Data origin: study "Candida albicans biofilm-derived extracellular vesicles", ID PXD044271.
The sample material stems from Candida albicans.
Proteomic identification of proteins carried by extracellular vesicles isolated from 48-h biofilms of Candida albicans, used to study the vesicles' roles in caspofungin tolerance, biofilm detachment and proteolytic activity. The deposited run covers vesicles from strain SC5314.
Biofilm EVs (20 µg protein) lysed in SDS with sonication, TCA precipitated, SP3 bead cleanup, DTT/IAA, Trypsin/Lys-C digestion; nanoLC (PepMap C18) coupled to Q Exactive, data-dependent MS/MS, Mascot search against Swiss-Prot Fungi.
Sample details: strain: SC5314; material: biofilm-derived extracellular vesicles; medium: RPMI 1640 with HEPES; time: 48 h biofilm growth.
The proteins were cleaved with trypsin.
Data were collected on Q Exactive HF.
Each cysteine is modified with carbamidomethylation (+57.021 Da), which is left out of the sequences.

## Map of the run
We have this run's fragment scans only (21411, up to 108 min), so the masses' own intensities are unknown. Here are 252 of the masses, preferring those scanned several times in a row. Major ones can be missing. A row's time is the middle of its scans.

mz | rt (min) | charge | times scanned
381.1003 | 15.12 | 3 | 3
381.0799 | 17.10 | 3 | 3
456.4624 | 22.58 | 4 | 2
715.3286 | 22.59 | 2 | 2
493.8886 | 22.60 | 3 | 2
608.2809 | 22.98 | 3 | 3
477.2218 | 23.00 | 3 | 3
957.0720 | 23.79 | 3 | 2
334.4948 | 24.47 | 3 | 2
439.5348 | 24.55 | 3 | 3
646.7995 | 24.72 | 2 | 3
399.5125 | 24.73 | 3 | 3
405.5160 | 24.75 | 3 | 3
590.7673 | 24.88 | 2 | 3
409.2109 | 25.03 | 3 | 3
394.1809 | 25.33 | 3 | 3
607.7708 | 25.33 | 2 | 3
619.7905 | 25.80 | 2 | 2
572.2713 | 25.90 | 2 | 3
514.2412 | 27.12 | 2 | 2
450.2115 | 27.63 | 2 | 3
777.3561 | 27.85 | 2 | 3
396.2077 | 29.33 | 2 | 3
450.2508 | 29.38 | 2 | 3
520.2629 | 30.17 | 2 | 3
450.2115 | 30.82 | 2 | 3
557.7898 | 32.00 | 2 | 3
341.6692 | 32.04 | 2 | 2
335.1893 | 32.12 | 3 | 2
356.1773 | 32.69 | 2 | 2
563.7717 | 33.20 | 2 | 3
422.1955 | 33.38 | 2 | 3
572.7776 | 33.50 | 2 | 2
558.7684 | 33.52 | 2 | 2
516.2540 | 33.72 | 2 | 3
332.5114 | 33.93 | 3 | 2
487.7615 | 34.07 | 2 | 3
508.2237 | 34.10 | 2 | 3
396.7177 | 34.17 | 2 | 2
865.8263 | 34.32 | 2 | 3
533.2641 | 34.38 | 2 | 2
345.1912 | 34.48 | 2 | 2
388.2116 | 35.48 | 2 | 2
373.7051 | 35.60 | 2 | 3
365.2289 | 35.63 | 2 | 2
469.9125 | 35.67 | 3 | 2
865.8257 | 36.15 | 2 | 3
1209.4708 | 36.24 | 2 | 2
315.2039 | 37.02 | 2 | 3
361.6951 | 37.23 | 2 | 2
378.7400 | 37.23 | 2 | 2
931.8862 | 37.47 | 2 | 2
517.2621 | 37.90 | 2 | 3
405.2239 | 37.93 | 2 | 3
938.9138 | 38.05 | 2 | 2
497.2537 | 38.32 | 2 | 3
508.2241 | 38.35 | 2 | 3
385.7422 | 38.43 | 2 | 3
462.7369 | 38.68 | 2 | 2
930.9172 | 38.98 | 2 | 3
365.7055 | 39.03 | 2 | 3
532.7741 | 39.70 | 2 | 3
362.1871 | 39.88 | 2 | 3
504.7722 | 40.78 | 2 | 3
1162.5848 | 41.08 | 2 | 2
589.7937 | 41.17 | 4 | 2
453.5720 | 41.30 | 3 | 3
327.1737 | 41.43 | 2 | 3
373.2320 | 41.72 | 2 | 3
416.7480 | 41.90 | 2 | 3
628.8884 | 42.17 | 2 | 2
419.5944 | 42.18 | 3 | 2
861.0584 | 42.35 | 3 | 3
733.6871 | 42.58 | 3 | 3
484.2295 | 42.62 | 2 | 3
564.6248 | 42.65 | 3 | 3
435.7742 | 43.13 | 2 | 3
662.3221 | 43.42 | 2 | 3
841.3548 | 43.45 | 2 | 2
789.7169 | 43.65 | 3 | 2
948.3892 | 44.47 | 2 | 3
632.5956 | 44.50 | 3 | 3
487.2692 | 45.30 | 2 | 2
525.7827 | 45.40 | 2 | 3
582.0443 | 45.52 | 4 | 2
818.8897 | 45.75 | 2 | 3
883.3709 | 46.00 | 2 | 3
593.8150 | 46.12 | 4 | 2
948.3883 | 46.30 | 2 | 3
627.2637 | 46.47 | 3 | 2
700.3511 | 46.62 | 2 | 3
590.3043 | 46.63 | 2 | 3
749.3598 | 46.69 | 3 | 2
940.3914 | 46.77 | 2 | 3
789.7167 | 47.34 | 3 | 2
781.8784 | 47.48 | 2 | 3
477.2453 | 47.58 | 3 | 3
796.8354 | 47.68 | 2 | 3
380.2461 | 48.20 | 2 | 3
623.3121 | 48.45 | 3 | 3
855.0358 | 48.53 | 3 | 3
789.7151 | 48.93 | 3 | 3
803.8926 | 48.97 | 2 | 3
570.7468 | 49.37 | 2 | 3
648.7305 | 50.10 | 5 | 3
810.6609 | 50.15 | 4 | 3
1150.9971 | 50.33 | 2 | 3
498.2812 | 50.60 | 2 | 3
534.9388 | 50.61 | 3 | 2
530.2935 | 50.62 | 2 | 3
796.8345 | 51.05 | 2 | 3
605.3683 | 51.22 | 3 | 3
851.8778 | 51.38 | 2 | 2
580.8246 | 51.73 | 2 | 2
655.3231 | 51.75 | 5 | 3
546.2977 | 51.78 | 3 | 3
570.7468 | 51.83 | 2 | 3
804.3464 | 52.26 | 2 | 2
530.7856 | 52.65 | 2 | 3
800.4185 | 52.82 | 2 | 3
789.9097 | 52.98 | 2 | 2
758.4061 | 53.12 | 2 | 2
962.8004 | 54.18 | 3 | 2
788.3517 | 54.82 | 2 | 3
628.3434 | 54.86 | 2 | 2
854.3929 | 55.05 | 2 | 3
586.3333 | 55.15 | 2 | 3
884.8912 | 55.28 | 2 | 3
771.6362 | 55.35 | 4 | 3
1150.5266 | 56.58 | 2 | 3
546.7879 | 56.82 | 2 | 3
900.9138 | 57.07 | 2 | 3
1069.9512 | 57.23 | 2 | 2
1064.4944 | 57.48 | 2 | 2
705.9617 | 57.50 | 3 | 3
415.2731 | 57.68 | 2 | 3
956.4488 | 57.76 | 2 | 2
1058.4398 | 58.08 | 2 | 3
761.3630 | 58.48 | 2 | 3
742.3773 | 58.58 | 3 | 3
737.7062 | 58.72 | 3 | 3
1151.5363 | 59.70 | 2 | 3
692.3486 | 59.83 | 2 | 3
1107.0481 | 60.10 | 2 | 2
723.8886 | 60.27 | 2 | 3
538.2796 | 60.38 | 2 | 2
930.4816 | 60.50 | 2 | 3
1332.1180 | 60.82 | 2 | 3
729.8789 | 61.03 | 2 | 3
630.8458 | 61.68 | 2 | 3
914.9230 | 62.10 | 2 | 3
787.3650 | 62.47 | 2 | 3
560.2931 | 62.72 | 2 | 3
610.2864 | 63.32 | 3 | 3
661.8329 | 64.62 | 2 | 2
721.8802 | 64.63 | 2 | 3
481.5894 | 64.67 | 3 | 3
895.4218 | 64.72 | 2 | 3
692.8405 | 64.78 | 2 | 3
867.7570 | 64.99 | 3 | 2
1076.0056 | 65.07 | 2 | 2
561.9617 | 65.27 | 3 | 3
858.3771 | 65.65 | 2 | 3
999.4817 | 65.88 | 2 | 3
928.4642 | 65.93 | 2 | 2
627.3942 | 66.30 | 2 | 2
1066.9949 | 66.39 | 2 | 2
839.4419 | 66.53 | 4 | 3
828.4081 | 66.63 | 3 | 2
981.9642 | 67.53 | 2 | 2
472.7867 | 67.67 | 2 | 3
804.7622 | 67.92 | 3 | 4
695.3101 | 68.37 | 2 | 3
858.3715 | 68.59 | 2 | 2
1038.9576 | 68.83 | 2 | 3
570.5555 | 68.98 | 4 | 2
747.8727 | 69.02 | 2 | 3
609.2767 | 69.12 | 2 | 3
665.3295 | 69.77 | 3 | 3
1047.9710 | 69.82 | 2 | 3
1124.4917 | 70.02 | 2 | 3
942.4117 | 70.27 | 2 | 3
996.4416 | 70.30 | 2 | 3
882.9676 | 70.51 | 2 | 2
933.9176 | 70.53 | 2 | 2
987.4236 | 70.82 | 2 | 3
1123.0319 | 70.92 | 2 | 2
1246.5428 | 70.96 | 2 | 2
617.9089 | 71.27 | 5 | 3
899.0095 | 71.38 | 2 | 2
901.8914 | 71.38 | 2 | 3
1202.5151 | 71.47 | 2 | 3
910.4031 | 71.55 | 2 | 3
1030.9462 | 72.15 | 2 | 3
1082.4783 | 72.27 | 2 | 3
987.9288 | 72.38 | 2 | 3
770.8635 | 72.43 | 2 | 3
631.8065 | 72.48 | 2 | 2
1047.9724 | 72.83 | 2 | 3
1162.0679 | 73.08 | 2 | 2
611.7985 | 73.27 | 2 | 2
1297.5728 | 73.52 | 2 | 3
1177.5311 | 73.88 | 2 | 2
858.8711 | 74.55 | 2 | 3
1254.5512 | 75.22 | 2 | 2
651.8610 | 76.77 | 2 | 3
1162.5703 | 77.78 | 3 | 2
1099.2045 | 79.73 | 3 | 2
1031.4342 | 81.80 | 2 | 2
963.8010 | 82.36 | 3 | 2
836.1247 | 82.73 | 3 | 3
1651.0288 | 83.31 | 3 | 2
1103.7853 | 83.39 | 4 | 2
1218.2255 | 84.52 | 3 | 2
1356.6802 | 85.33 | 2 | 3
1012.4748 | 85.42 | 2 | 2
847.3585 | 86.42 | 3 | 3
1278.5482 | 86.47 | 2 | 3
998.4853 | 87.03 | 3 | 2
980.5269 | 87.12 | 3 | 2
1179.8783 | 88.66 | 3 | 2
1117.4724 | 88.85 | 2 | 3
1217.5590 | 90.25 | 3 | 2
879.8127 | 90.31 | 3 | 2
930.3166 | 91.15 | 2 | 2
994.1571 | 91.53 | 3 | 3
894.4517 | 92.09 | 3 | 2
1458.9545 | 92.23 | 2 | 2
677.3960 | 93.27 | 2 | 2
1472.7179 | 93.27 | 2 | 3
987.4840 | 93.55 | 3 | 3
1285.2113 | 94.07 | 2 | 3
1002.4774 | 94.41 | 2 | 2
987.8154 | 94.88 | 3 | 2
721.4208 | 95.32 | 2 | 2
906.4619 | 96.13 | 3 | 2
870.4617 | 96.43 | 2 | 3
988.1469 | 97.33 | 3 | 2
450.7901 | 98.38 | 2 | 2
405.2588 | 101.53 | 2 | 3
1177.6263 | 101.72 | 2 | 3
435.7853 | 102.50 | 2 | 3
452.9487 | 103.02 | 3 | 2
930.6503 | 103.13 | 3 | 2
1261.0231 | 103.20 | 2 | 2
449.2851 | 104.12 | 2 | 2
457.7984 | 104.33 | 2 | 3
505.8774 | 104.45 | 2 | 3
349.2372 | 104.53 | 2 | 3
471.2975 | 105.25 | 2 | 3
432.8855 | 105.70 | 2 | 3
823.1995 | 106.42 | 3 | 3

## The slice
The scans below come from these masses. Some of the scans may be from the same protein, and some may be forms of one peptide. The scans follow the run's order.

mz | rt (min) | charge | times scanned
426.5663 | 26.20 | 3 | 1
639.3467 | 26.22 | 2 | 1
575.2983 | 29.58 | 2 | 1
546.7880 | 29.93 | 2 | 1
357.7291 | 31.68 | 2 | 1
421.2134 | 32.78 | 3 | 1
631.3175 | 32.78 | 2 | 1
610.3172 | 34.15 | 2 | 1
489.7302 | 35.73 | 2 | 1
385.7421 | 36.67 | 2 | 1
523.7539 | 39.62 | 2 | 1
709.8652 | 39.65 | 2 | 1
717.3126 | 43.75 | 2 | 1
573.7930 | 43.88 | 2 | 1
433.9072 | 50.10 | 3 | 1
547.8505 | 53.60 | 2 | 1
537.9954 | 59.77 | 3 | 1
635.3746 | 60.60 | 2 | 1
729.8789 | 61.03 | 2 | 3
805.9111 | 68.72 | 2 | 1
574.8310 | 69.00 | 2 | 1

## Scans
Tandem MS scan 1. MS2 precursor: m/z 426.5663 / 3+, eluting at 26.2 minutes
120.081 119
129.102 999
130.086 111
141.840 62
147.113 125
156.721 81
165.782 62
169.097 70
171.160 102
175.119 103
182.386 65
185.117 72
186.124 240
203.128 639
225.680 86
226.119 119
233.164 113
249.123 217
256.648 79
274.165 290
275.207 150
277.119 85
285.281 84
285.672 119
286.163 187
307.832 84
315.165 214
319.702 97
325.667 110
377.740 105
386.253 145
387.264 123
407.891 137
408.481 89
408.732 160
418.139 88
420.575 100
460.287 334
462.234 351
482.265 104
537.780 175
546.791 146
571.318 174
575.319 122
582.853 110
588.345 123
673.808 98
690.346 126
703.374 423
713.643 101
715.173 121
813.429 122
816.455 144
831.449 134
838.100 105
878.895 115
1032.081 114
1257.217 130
Peptide call: GKEFIDQANKK (very strong)
Protein: Mitochondrial outer membrane protein OM14 C-terminal domain-containing protein (CAALFM_C101490WA, Q5A8Z9)
Peak annotations:
147.113 → y1
275.207 → y2
460.287 → y4
588.345 → y5
703.374 → y6
816.455 → y7
408.732 → y7²⁺
482.265 → y8²⁺
546.791 → y9²⁺
186.124 → b2
315.165 → b3
462.234 → b4
575.319 → b5
690.346 → b6
129.102 → y1-H2O
130.086 → y1-NH3
571.318 → y5-NH3
286.163 → y5-NH3²⁺
537.780 → y9-H2O²⁺
169.097 → b2-NH3
120.081 → immonium F

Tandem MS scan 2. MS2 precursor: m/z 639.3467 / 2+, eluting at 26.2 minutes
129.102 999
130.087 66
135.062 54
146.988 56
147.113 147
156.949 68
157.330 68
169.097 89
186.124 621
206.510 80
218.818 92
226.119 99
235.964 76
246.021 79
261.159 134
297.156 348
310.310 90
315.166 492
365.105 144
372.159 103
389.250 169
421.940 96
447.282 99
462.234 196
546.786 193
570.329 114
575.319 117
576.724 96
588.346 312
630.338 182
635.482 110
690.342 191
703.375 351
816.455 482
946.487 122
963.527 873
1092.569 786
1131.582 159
The same neutral mass as scan 1, at another charge and at about the same time. Shared peaks include that scan's b4, b5, b6, y1, y5, y6, y7 and y9²⁺.
Peptide call: GKEFIDQANKK (very strong)
Protein: Mitochondrial outer membrane protein OM14 C-terminal domain-containing protein (CAALFM_C101490WA, Q5A8Z9)
Peak annotations:
147.113 → y1
389.250 → y3
588.346 → y5
703.375 → y6
816.455 → y7
963.527 → y8
1092.569 → y9
546.786 → y9²⁺
186.124 → b2
315.166 → b3
462.234 → b4
575.319 → b5
690.342 → b6
1131.582 → b10
129.102 → y1-H2O
130.087 → y1-NH3
169.097 → b2-NH3
297.156 → b3-H2O
630.338 → parent-H2O²⁺
261.159 → int. FI

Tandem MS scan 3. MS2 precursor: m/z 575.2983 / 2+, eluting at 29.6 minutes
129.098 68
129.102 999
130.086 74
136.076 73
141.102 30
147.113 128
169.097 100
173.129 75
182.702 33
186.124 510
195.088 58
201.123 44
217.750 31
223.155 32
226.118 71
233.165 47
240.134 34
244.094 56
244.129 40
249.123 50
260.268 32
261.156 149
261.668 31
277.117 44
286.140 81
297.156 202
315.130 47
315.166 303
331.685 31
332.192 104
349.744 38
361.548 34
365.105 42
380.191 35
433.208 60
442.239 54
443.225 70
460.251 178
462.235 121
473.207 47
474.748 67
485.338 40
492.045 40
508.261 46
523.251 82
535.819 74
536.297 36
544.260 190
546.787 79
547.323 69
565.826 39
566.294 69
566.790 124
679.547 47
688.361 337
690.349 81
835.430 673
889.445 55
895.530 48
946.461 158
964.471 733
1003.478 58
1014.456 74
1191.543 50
Relative to scan 1, this peptide measures about 128.10 Da lighter. Recurring here: that scan's b2, b3, b4, b6 and y1. Shifted by that mass: that scan's y4 to 332.192 (y3 here), y5 to 460.251 (y4 here), y7 to 688.361 (y6 here).
Peptide call: GKEFIDQANK (very strong)
Protein: Mitochondrial outer membrane protein OM14 C-terminal domain-containing protein (CAALFM_C101490WA, Q5A8Z9)
Peak annotations:
147.113 → y1
261.156 → y2
332.192 → y3
460.251 → y4
688.361 → y6
835.430 → y7
964.471 → y8
546.787 → y9²⁺
186.124 → b2
315.166 → b3
462.235 → b4
690.349 → b6
889.445 → b8
1003.478 → b9
129.102 → y1-H2O
130.086 → y1-NH3
244.129 → y2-NH3
442.239 → y4-H2O
443.225 → y4-NH3
946.461 → y8-H2O
169.097 → b2-NH3
297.156 → b3-H2O
566.294 → parent-H2O²⁺
566.790 → parent-NH3²⁺
244.094 → int. DQ
249.123 → int. EF-CO
277.117 → int. EF
315.130 → int. DQA

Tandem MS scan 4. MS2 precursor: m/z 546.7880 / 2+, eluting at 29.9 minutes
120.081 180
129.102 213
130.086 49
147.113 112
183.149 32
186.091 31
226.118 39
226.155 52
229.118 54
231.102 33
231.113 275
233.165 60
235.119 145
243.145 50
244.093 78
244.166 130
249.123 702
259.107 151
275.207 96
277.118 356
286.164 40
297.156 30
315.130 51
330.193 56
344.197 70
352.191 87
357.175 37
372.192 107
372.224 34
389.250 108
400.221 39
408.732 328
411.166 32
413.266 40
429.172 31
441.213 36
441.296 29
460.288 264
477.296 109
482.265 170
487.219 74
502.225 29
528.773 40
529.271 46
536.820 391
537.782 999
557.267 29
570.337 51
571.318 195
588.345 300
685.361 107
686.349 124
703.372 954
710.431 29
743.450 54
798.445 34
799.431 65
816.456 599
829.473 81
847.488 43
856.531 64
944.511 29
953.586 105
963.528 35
Relative to scan 1, the neutral mass is about 185.12 Da lighter. Shared peaks include scan 1's y1, y2, y4, y5, y6, y7, y7²⁺ and y8²⁺. Shifted by that mass: that scan's b4 to 277.118 (b2 here).
Peptide call: EFIDQANKK (very strong)
Protein: Mitochondrial outer membrane protein OM14 C-terminal domain-containing protein (CAALFM_C101490WA, Q5A8Z9)
Peak annotations:
147.113 → y1
275.207 → y2
389.250 → y3
460.288 → y4
588.345 → y5
703.372 → y6
352.191 → y6²⁺
816.456 → y7
408.732 → y7²⁺
963.528 → y8
482.265 → y8²⁺
277.118 → b2
129.102 → y1-H2O
130.086 → y1-NH3
372.224 → y3-NH3
571.318 → y5-NH3
286.164 → y5-NH3²⁺
685.361 → y6-H2O
686.349 → y6-NH3
798.445 → y7-H2O
799.431 → y7-NH3
400.221 → y7-NH3²⁺
259.107 → b2-H2O
372.192 → b3-H2O
487.219 → b4-H2O
249.123 → a2
537.782 → parent-H2O²⁺
229.118 → int. ID
243.145 → int. NK
244.093 → int. DQ
315.130 → int. DQA
357.175 → int. IDQ
429.172 → int. DQAN
120.081 → immonium F

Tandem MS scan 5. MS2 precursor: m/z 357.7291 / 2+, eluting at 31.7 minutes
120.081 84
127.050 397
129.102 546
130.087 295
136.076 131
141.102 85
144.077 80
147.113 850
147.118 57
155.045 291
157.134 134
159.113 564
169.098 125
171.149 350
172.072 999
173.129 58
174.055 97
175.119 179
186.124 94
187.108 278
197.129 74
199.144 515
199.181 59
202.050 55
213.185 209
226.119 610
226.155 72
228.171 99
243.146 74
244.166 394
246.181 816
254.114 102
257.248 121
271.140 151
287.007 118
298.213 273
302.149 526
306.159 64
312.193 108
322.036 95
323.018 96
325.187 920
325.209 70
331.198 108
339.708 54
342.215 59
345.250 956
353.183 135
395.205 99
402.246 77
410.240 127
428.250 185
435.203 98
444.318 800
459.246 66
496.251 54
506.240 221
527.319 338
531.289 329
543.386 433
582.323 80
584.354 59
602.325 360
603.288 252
Peptide call: GNVVVVK (strong)
Protein: Filamentous growth regulator 41 (FGR41, Q5AP52)
Peak annotations:
147.113 → y1
246.181 → y2
345.250 → y3
444.318 → y4
543.386 → y5
172.072 → b2
271.140 → b3
129.102 → y1-H2O
130.087 → y1-NH3
228.171 → y2-H2O
155.045 → b2-NH3
254.114 → b3-NH3
353.183 → b4-NH3
144.077 → a2
243.146 → a3
298.213 → int. VVV

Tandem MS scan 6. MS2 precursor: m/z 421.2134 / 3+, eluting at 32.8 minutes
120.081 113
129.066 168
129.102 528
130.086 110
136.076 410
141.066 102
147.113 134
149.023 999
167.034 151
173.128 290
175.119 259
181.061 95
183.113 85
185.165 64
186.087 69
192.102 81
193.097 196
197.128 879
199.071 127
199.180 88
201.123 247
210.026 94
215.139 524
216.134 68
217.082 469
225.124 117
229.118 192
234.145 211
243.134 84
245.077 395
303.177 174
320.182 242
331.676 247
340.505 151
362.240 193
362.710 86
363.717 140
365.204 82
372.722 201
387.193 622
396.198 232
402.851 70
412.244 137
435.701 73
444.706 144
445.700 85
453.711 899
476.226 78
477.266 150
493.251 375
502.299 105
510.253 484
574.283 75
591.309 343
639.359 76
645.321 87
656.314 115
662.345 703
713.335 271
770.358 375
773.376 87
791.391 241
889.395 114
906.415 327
Peptide call: ELLDEANDKSK (very strong)
Protein: Mitochondrial outer membrane protein OM14 C-terminal domain-containing protein (CAALFM_C101490WA, Q5A8Z9)
Peak annotations:
147.113 → y1
234.145 → y2
362.240 → y3
477.266 → y4
591.309 → y5
662.345 → y6
331.676 → y6²⁺
791.391 → y7
396.198 → y7²⁺
906.415 → y8
453.711 → y8²⁺
510.253 → y9²⁺
340.505 → y9³⁺
243.134 → b2
129.102 → y1-H2O
130.086 → y1-NH3
216.134 → y2-H2O
574.283 → y5-NH3
645.321 → y6-NH3
773.376 → y7-H2O
387.193 → y7-H2O²⁺
889.395 → y8-NH3
444.706 → y8-H2O²⁺
225.124 → b2-H2O
215.139 → a2
186.087 → int. AN
201.123 → int. LD-CO
217.082 → int. DE-CO
229.118 → int. LD
245.077 → int. DE

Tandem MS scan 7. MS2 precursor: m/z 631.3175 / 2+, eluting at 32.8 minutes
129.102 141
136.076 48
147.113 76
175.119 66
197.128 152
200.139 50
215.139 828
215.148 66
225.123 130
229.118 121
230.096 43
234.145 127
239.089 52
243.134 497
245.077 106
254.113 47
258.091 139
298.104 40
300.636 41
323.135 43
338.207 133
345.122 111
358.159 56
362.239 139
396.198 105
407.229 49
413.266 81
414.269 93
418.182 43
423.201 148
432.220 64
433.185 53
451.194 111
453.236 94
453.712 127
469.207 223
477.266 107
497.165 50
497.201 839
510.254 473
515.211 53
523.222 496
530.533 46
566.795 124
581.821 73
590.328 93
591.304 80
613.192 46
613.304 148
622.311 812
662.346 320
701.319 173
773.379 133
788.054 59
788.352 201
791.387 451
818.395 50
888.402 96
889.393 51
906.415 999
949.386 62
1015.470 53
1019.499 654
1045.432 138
The same neutral mass as scan 6, in a different charge state and at about the same time. Recurring here: scan 6's y4, y5, y6, y7, y7²⁺, y8, y8²⁺ and y9²⁺.
Peptide call: ELLDEANDKSK (very strong)
Protein: Mitochondrial outer membrane protein OM14 C-terminal domain-containing protein (CAALFM_C101490WA, Q5A8Z9)
Peak annotations:
147.113 → y1
234.145 → y2
362.239 → y3
477.266 → y4
591.304 → y5
662.346 → y6
791.387 → y7
396.198 → y7²⁺
906.415 → y8
453.712 → y8²⁺
1019.499 → y9
510.254 → y9²⁺
566.795 → y10²⁺
243.134 → b2
129.102 → y1-H2O
773.379 → y7-H2O
888.402 → y8-H2O
889.393 → y8-NH3
225.123 → b2-H2O
338.207 → b3-H2O
453.236 → b4-H2O
215.139 → a2
622.311 → parent-H2O²⁺
229.118 → int. LD
245.077 → int. DE
358.159 → int. LDE

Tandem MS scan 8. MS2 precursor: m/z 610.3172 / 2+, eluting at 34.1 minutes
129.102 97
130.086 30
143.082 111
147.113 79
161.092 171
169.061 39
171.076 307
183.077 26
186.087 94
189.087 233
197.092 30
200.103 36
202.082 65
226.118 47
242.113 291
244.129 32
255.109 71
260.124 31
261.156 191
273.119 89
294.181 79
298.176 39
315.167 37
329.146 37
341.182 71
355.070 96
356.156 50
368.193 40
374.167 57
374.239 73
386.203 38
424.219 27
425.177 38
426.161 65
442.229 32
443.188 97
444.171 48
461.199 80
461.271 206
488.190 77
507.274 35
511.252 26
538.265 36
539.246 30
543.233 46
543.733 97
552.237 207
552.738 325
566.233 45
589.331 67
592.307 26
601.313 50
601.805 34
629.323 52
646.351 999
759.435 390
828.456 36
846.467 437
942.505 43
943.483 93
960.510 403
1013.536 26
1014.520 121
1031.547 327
Peptide call: STANSIGQSLNK (very strong)
Protein: Mitochondrial outer membrane protein OM14 C-terminal domain-containing protein (CAALFM_C101490WA, Q5A8Z9)
Peak annotations:
147.113 → y1
261.156 → y2
374.239 → y3
461.271 → y4
589.331 → y5
646.351 → y6
759.435 → y7
846.467 → y8
960.510 → y9
1031.547 → y10
189.087 → b2
260.124 → b3
374.167 → b4
461.199 → b5
129.102 → y1-H2O
130.086 → y1-NH3
244.129 → y2-NH3
629.323 → y6-NH3
315.167 → y6-NH3²⁺
828.456 → y8-H2O
942.505 → y9-H2O
943.483 → y9-NH3
1013.536 → y10-H2O
1014.520 → y10-NH3
507.274 → y10-H2O²⁺
171.076 → b2-H2O
242.113 → b3-H2O
356.156 → b4-H2O
443.188 → b5-H2O
444.171 → b5-NH3
161.092 → a2
601.313 → parent-H2O²⁺
601.805 → parent-NH3²⁺
186.087 → int. AN
202.082 → int. NS
255.109 → int. ANS-H2O
273.119 → int. ANS
386.203 → int. ANSI

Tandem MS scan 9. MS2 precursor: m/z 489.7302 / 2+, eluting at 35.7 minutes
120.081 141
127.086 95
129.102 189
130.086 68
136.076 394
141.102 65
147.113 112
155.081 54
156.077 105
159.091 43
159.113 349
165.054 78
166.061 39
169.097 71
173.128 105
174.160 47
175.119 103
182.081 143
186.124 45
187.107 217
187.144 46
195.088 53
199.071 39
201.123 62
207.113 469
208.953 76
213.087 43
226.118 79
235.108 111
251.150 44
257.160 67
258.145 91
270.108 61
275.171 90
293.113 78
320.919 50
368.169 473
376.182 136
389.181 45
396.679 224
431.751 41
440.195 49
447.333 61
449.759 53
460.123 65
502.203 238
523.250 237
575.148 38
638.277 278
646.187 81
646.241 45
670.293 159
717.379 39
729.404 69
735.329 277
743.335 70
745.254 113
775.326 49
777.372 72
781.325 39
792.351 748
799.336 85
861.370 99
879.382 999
Peptide call: VSGPDFNDK (very strong)
Protein: Beta-mannosyltransferase 3 (BMT3, Q5A846)
Peak annotations:
147.113 → y1
376.182 → y3
523.250 → y4
638.277 → y5
735.329 → y6
368.169 → y6²⁺
792.351 → y7
396.679 → y7²⁺
879.382 → y8
440.195 → y8²⁺
187.107 → b2
129.102 → y1-H2O
130.086 → y1-NH3
775.326 → y7-NH3
861.370 → y8-H2O
169.097 → b2-H2O
226.118 → b3-H2O
159.113 → a2
127.086 → int. GP-CO
155.081 → int. GP
213.087 → int. PD
270.108 → int. GPD
120.081 → immonium F

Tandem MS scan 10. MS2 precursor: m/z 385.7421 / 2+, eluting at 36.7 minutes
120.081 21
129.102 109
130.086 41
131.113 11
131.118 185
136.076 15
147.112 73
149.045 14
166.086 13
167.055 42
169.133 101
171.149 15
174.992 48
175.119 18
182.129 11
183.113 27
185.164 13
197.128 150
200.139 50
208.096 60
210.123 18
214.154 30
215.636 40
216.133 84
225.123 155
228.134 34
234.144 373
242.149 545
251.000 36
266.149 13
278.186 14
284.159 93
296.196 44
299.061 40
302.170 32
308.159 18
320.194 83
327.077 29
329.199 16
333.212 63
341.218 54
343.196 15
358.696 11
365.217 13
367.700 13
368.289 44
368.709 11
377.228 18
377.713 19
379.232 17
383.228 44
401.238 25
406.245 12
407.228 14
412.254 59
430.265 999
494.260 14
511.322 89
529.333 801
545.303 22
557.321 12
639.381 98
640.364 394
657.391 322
Peptide call: IQVPVSK (very strong)
Protein: Secreted aspartic protease 9 (SAP9, Q59SU1)
Peak annotations:
147.112 → y1
234.144 → y2
333.212 → y3
430.265 → y4
215.636 → y4²⁺
529.333 → y5
657.391 → y6
329.199 → y6²⁺
242.149 → b2
341.218 → b3
129.102 → y1-H2O
130.086 → y1-NH3
216.133 → y2-H2O
412.254 → y4-H2O
511.322 → y5-H2O
639.381 → y6-H2O
640.364 → y6-NH3
320.194 → y6-H2O²⁺
225.123 → b2-NH3
214.154 → a2
377.228 → parent-NH3²⁺
169.133 → int. VP-CO
197.128 → int. VP
200.139 → int. QV-CO
228.134 → int. QV
266.149 → int. PVS-H2O
284.159 → int. PVS
296.196 → int. VPV
383.228 → int. VPVS

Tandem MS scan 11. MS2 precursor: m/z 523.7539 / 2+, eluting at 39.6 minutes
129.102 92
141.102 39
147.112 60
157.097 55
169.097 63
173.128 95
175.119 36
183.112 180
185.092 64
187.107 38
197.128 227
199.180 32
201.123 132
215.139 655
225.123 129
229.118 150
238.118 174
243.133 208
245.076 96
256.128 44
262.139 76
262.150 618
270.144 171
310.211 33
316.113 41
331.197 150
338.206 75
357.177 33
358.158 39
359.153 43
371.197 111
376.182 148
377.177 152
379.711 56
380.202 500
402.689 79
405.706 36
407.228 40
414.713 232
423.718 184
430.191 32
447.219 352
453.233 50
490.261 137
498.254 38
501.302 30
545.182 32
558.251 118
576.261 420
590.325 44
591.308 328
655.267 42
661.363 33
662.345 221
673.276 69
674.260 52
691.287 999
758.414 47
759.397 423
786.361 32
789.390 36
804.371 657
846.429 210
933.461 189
Against scan 6, this peptide measures about 215.13 Da lighter. The peaks in common include that scan's b2 and y1. Moved by the same mass: scan 6's y4 to 262.139 (y2 here), y5 to 376.182 (y3 here), y6 to 447.219 (y4 here), y7 to 576.261 (y5 here), y8 to 691.287 (y6 here).
Peptide call: ELLDEANDK (very strong)
Protein: Mitochondrial outer membrane protein OM14 C-terminal domain-containing protein (CAALFM_C101490WA, Q5A8Z9)
Peak annotations:
147.112 → y1
262.139 → y2
376.182 → y3
447.219 → y4
576.261 → y5
691.287 → y6
804.371 → y7
402.689 → y7²⁺
243.133 → b2
129.102 → y1-H2O
359.153 → y3-NH3
430.191 → y4-NH3
558.251 → y5-H2O
673.276 → y6-H2O
674.260 → y6-NH3
786.361 → y7-H2O
225.123 → b2-H2O
338.206 → b3-H2O
453.233 → b4-H2O
215.139 → a2
201.123 → int. LD-CO
229.118 → int. LD
245.076 → int. DE
316.113 → int. DEA
358.158 → int. LDE

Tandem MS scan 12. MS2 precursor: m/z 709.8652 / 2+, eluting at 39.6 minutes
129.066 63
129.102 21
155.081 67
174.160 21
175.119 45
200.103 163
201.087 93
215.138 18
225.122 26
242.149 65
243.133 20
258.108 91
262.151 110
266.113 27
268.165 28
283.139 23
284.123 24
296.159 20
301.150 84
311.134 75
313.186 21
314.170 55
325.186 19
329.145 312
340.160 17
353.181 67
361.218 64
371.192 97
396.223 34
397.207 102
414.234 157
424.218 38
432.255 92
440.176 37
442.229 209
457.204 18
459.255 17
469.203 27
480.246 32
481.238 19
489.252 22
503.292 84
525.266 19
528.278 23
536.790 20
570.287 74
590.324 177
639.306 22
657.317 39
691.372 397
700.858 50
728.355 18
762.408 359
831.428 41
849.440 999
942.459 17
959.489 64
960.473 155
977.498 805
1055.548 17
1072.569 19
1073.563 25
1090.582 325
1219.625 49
Peptide call: AGAELQSATSAAVSR (very strong)
Protein: Mitochondrial outer membrane protein OM14 C-terminal domain-containing protein (CAALFM_C101490WA, Q5A8Z9)
Peak annotations:
175.119 → y1
262.151 → y2
361.218 → y3
432.255 → y4
503.292 → y5
590.324 → y6
691.372 → y7
762.408 → y8
849.440 → y9
977.498 → y10
489.252 → y10²⁺
1090.582 → y11
1219.625 → y12
129.066 → b2
200.103 → b3
329.145 → b4
442.229 → b5
570.287 → b6
657.317 → b7
728.355 → b8
831.428 → y9-H2O
959.489 → y10-H2O
960.473 → y10-NH3
480.246 → y10-H2O²⁺
1072.569 → y11-H2O
1073.563 → y11-NH3
536.790 → y11-H2O²⁺
311.134 → b4-H2O
424.218 → b5-H2O
639.306 → b7-H2O
301.150 → a4
414.234 → a5
700.858 → parent-H2O²⁺
201.087 → int. AE
215.138 → int. EL-CO
225.122 → int. EL-H2O
242.149 → int. LQ
243.133 → int. EL
258.108 → int. GAE
296.159 → int. AEL-H2O
314.170 → int. AEL
353.181 → int. ELQ-H2O
371.192 → int. ELQ

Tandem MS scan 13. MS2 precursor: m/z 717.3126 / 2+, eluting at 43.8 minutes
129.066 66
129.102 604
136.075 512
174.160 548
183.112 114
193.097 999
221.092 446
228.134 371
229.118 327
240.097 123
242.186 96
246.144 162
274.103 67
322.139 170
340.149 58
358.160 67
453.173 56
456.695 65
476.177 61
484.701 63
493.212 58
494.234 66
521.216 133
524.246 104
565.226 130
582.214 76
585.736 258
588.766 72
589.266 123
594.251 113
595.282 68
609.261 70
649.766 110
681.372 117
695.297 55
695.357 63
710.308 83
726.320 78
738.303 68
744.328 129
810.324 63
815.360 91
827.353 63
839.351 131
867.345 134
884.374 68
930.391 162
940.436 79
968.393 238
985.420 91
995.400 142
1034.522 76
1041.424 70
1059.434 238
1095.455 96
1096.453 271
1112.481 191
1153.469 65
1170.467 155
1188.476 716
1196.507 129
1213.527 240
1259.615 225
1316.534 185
Peptide call: GYTGDIHADEEQV (very strong)
Protein: Hexose transporter (HGT6, Q5AD47)
Peak annotations:
246.144 → y2
827.353 → y7
940.436 → y8
1112.481 → y10
1213.527 → y11
221.092 → b2
322.139 → b3
744.328 → b7
815.360 → b8
930.391 → b9
1059.434 → b10
1188.476 → b11
1316.534 → b12
228.134 → y2-H2O
229.118 → y2-NH3
358.160 → y3-NH3
810.324 → y7-NH3
1095.455 → y10-NH3
1196.507 → y11-NH3
476.177 → b5-H2O
726.320 → b7-H2O
456.695 → b9-H2O²⁺
1041.424 → b10-H2O
521.216 → b10-H2O²⁺
1170.467 → b11-H2O
585.736 → b11-H2O²⁺
649.766 → b12-H2O²⁺
193.097 → a2
274.103 → int. TGD
453.173 → int. HADE
136.075 → immonium Y

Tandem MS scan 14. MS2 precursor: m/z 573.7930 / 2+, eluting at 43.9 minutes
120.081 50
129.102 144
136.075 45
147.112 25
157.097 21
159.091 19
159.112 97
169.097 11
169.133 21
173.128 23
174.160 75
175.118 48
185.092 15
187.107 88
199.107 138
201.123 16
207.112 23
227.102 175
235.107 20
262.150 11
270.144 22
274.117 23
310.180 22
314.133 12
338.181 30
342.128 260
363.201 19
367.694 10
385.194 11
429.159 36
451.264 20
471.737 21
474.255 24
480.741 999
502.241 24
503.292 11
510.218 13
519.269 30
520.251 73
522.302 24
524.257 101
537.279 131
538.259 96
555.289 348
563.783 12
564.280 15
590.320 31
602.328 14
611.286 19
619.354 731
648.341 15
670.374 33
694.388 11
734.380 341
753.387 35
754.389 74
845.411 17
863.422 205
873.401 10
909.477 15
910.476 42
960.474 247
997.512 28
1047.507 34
Peptide call: VSPEDPALYR (very strong)
Protein: Hexose transporter (HGT6, Q5AD47)
Peak annotations:
175.118 → y1
338.181 → y2
451.264 → y3
522.302 → y4
619.354 → y5
310.180 → y5²⁺
734.380 → y6
367.694 → y6²⁺
863.422 → y7
960.474 → y8
480.741 → y8²⁺
1047.507 → y9
524.257 → y9²⁺
187.107 → b2
602.328 → y5-NH3
845.411 → y7-H2O
471.737 → y8-H2O²⁺
169.097 → b2-H2O
510.218 → b5-H2O
159.112 → a2
157.097 → int. SP-CO
185.092 → int. SP
199.107 → int. PE-CO
227.102 → int. PE
314.133 → int. SPE
342.128 → int. PED
429.159 → int. SPED
136.075 → immonium Y

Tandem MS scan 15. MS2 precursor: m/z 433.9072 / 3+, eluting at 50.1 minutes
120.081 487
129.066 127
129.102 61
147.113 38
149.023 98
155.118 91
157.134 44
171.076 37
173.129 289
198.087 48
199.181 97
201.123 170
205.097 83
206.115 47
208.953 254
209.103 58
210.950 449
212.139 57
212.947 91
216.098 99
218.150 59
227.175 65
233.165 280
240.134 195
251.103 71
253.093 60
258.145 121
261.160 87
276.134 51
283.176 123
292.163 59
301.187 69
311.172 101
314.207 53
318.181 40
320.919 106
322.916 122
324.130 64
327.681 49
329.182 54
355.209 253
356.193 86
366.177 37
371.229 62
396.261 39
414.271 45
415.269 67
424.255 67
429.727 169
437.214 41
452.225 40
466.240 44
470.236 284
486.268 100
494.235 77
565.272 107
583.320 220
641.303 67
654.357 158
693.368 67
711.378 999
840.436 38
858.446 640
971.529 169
Peptide call: AGSILFGAIDHAK (very strong)
Protein: Secreted aspartic protease 9 (SAP9, Q59SU1)
Peak annotations:
147.113 → y1
218.150 → y2
355.209 → y3
470.236 → y4
583.320 → y5
292.163 → y5²⁺
654.357 → y6
327.681 → y6²⁺
711.378 → y7
356.193 → y7²⁺
858.446 → y8
429.727 → y8²⁺
971.529 → y9
486.268 → y9²⁺
129.066 → b2
216.098 → b3
329.182 → b4
129.102 → y1-H2O
201.123 → y2-NH3
452.225 → y4-H2O
693.368 → y7-H2O
840.436 → y8-H2O
198.087 → b3-H2O
311.172 → b4-H2O
424.255 → b5-H2O
301.187 → a4
199.181 → int. IL-CO
205.097 → int. FG
209.103 → int. HA
227.175 → int. IL
233.165 → int. LF-CO
240.134 → int. GSI-H2O
253.093 → int. DH
258.145 → int. GSI
261.160 → int. LF
276.134 → int. FGA
314.207 → int. SIL
318.181 → int. LFG
324.130 → int. DHA
366.177 → int. IDH
371.229 → int. GSIL
437.214 → int. AIDH
120.081 → immonium F

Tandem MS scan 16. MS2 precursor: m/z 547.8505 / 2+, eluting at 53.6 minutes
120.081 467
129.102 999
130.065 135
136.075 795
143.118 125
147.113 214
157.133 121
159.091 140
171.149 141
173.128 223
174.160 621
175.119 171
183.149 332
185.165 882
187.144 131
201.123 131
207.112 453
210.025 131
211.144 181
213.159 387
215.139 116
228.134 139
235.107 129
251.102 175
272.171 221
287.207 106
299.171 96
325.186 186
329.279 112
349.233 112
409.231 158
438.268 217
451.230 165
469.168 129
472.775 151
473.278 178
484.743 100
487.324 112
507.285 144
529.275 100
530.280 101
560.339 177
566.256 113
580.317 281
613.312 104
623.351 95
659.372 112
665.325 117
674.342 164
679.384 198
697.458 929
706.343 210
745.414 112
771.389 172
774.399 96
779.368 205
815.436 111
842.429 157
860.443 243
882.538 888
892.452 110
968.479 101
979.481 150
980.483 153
Peptide call: VLGQPINIIK (weak)
Protein: 3-hydroxyanthranilate 3,4-dioxygenase (BNA1, Q59K86), if the peptide is right
Peak annotations:
147.113 → y1
487.324 → y4
697.458 → y6
349.233 → y6²⁺
882.538 → y8
213.159 → b2
129.102 → y1-H2O
185.165 → a2
299.171 → int. LGQ
325.186 → int. PIN
438.268 → int. PINI

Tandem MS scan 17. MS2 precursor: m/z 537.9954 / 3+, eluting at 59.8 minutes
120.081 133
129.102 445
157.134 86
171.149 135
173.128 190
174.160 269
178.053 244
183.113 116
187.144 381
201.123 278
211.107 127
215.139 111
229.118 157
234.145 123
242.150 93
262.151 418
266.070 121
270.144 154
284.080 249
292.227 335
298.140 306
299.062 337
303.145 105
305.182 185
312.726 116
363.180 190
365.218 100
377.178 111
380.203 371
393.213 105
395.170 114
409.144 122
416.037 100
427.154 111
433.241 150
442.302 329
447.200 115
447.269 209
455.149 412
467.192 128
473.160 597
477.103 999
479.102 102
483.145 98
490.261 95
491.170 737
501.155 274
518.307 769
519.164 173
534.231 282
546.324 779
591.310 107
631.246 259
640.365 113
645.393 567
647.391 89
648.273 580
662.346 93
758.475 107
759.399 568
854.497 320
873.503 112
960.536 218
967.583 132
Peptide call: TIKVPISDLVLQASK (very strong)
Protein: Secreted aspartic protease 9 (SAP9, Q59SU1)
Peak annotations:
234.145 → y2
305.182 → y3
433.241 → y4
546.324 → y5
645.393 → y6
758.475 → y7
873.503 → y8
960.536 → y9
215.139 → b2
442.302 → b4
854.497 → b8
967.583 → b9
129.102 → y1-H2O
187.144 → a2

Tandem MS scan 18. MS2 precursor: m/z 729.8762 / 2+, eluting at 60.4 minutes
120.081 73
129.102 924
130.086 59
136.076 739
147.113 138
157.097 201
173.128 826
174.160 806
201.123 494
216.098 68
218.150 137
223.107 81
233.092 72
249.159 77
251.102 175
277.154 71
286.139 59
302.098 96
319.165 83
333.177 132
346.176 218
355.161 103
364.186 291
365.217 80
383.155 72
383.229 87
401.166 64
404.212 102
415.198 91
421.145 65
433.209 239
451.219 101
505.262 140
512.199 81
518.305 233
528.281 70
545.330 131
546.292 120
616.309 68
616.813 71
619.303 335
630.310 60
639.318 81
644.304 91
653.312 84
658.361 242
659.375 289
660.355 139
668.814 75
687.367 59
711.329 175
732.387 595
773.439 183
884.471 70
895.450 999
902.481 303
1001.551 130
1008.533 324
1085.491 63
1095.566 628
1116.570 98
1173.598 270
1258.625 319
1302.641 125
Peptide call: SLYSLYLNTADAK (very strong)
Protein: Secreted aspartic protease 9 (SAP9, Q59SU1)
Peak annotations:
147.113 → y1
218.150 → y2
333.177 → y3
404.212 → y4
505.262 → y5
619.303 → y6
732.387 → y7
895.450 → y8
1008.533 → y9
1095.566 → y10
1258.625 → y11
201.123 → b2
364.186 → b3
451.219 → b4
129.102 → y1-H2O
130.086 → y1-NH3
346.176 → b3-H2O
433.209 → b4-H2O
546.292 → b5-H2O
173.128 → a2
216.098 → int. NT
223.107 → int. YS-CO
233.092 → int. YS-H2O
249.159 → int. LY-CO
251.102 → int. YS
277.154 → int. LY
136.076 → immonium Y

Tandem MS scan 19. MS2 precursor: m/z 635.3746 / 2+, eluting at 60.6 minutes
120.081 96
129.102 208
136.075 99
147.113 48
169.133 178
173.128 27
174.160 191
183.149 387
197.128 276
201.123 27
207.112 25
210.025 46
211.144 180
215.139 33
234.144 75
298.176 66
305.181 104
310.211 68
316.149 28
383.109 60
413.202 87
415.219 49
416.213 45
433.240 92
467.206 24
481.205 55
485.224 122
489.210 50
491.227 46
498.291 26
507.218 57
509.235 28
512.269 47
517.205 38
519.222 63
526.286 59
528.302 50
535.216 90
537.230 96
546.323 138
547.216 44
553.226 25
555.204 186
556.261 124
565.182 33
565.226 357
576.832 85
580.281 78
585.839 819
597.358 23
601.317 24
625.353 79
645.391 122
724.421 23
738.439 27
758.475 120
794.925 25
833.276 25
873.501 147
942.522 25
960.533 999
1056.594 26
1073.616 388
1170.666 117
Against scan 17, the neutral mass is about 342.23 Da lighter. The peaks in common include scan 17's y2, y3, y4, y5, y6, y7, y8 and y9. Moved by the same mass: that scan's b8 to 512.269 (b5 here), b9 to 625.353 (b6 here).
Peptide call: VPISDLVLQASK (very strong)
Protein: Secreted aspartic protease 9 (SAP9, Q59SU1)
Peak annotations:
147.113 → y1
234.144 → y2
305.181 → y3
433.240 → y4
546.323 → y5
645.391 → y6
758.475 → y7
873.501 → y8
960.533 → y9
1073.616 → y10
1170.666 → y11
585.839 → y11²⁺
197.128 → b2
310.211 → b3
512.269 → b5
625.353 → b6
724.421 → b7
129.102 → y1-H2O
416.213 → y4-NH3
942.522 → y9-H2O
1056.594 → y10-NH3
528.302 → y10-H2O²⁺
576.832 → y11-H2O²⁺
169.133 → a2
597.358 → a6
173.128 → int. IS-CO
183.149 → int. PI-CO
201.123 → int. IS
211.144 → int. PI
298.176 → int. PIS
316.149 → int. ISD
413.202 → int. PISD
415.219 → int. SDLV
526.286 → int. PISDL

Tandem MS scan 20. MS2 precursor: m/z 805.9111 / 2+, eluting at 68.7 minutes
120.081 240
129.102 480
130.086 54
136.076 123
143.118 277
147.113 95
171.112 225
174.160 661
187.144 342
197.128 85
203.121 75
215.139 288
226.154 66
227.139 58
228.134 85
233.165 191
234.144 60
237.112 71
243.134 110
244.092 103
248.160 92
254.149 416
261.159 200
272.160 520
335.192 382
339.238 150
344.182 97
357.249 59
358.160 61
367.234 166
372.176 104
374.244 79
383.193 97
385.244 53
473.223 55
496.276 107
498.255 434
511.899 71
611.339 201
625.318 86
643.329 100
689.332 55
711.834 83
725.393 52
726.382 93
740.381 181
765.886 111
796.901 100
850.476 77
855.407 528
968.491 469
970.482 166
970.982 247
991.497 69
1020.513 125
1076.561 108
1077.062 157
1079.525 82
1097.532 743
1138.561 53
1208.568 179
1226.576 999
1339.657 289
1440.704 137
Peptide call: GLTLEEIDELYSTK (very strong)
Protein: Hexose transporter (HGT6, Q5AD47)
Peak annotations:
147.113 → y1
248.160 → y2
335.192 → y3
498.255 → y4
611.339 → y5
740.381 → y6
855.407 → y7
968.491 → y8
1097.532 → y9
1226.576 → y10
1339.657 → y11
1440.704 → y12
171.112 → b2
272.160 → b3
385.244 → b4
643.329 → b6
129.102 → y1-H2O
130.086 → y1-NH3
1079.525 → y9-H2O
1208.568 → y10-H2O
254.149 → b3-H2O
367.234 → b4-H2O
496.276 → b5-H2O
625.318 → b6-H2O
143.118 → a2
357.249 → a4
796.901 → parent-H2O²⁺
187.144 → int. LT-CO
197.128 → int. LT-H2O
215.139 → int. LT
243.134 → int. LE
344.182 → int. TLE
358.160 → int. EID
372.176 → int. LEE
473.223 → int. TLEE
136.076 → immonium Y

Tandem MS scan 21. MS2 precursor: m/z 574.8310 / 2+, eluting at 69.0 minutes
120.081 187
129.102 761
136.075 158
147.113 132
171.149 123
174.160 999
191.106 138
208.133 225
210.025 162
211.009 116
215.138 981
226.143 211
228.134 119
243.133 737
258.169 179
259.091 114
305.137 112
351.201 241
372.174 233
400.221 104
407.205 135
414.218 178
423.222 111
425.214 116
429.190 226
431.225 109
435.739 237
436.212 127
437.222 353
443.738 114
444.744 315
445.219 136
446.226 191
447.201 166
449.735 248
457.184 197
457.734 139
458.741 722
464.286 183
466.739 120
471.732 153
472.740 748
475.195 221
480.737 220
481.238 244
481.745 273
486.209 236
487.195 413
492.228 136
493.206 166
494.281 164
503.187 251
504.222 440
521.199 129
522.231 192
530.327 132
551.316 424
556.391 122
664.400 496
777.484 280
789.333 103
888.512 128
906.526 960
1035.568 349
Peptide call: LEELLSLGFK (very strong)
Protein: Coatomer subunit alpha (CAALFM_C301720CA, A0A1D8PJB0)
Peak annotations:
147.113 → y1
351.201 → y3
464.286 → y4
551.316 → y5
664.400 → y6
777.484 → y7
906.526 → y8
1035.568 → y9
243.133 → b2
372.174 → b3
129.102 → y1-H2O
888.512 → y8-H2O
215.138 → a2
120.081 → immonium F

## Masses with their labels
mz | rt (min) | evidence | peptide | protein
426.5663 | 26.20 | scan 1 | GKEFIDQANKK | Mitochondrial outer membrane protein OM14 C-terminal domain-containing protein (Q5A8Z9)
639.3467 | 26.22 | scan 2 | GKEFIDQANKK | Mitochondrial outer membrane protein OM14 C-terminal domain-containing protein (Q5A8Z9)
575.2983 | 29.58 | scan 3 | GKEFIDQANK | Mitochondrial outer membrane protein OM14 C-terminal domain-containing protein (Q5A8Z9)
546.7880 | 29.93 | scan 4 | EFIDQANKK | Mitochondrial outer membrane protein OM14 C-terminal domain-containing protein (Q5A8Z9)
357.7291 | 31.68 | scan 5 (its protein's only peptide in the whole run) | GNVVVVK | FGR41 (rests on one peptide)
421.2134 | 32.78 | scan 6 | ELLDEANDKSK | Mitochondrial outer membrane protein OM14 C-terminal domain-containing protein (Q5A8Z9)
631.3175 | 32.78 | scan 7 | ELLDEANDKSK | Mitochondrial outer membrane protein OM14 C-terminal domain-containing protein (Q5A8Z9)
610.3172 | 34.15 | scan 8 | STANSIGQSLNK | Mitochondrial outer membrane protein OM14 C-terminal domain-containing protein (Q5A8Z9)
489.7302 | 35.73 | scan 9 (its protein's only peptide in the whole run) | VSGPDFNDK | BMT3 (rests on one peptide)
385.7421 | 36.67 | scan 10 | IQVPVSK | SAP9
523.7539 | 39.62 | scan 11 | ELLDEANDK | Mitochondrial outer membrane protein OM14 C-terminal domain-containing protein (Q5A8Z9)
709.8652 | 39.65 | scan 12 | AGAELQSATSAAVSR | Mitochondrial outer membrane protein OM14 C-terminal domain-containing protein (Q5A8Z9)
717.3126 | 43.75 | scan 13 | GYTGDIHADEEQV | HGT6
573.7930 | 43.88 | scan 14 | VSPEDPALYR | HGT6
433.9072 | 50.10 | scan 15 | AGSILFGAIDHAK | SAP9
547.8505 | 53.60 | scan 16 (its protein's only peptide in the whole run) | VLGQPINIIK (uncertain) | BNA1, if the peptide is right (rests on one peptide)
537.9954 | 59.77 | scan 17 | TIKVPISDLVLQASK | SAP9
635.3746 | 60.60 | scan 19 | VPISDLVLQASK | SAP9
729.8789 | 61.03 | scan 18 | SLYSLYLNTADAK | SAP9
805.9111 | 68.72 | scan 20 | GLTLEEIDELYSTK | HGT6
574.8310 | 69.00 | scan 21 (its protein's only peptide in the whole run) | LEELLSLGFK | Coatomer subunit alpha (A0A1D8PJB0) (rests on one peptide)

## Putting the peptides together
- Scans 1, 2, 3, 4, 6, 7, 8, 11 and 12: 7 peptides of Mitochondrial outer membrane protein OM14 C-terminal domain-containing protein (CAALFM_C101490WA, Q5A8Z9). These scans cover residues 48-58, 61-71 and 101-127 of its 200 residues.
- Scans 10, 15, 17, 18 and 19: 5 peptides of Secreted aspartic protease 9 (SAP9, Q59SU1). These scans cover residues 294-319, 342-348 and 424-438 of its 544 residues.
- Scans 13, 14 and 20: 3 peptides of Hexose transporter (HGT6, Q5AD47). These scans cover residues 267-276, 503-516 and 538-550 of its 550 residues.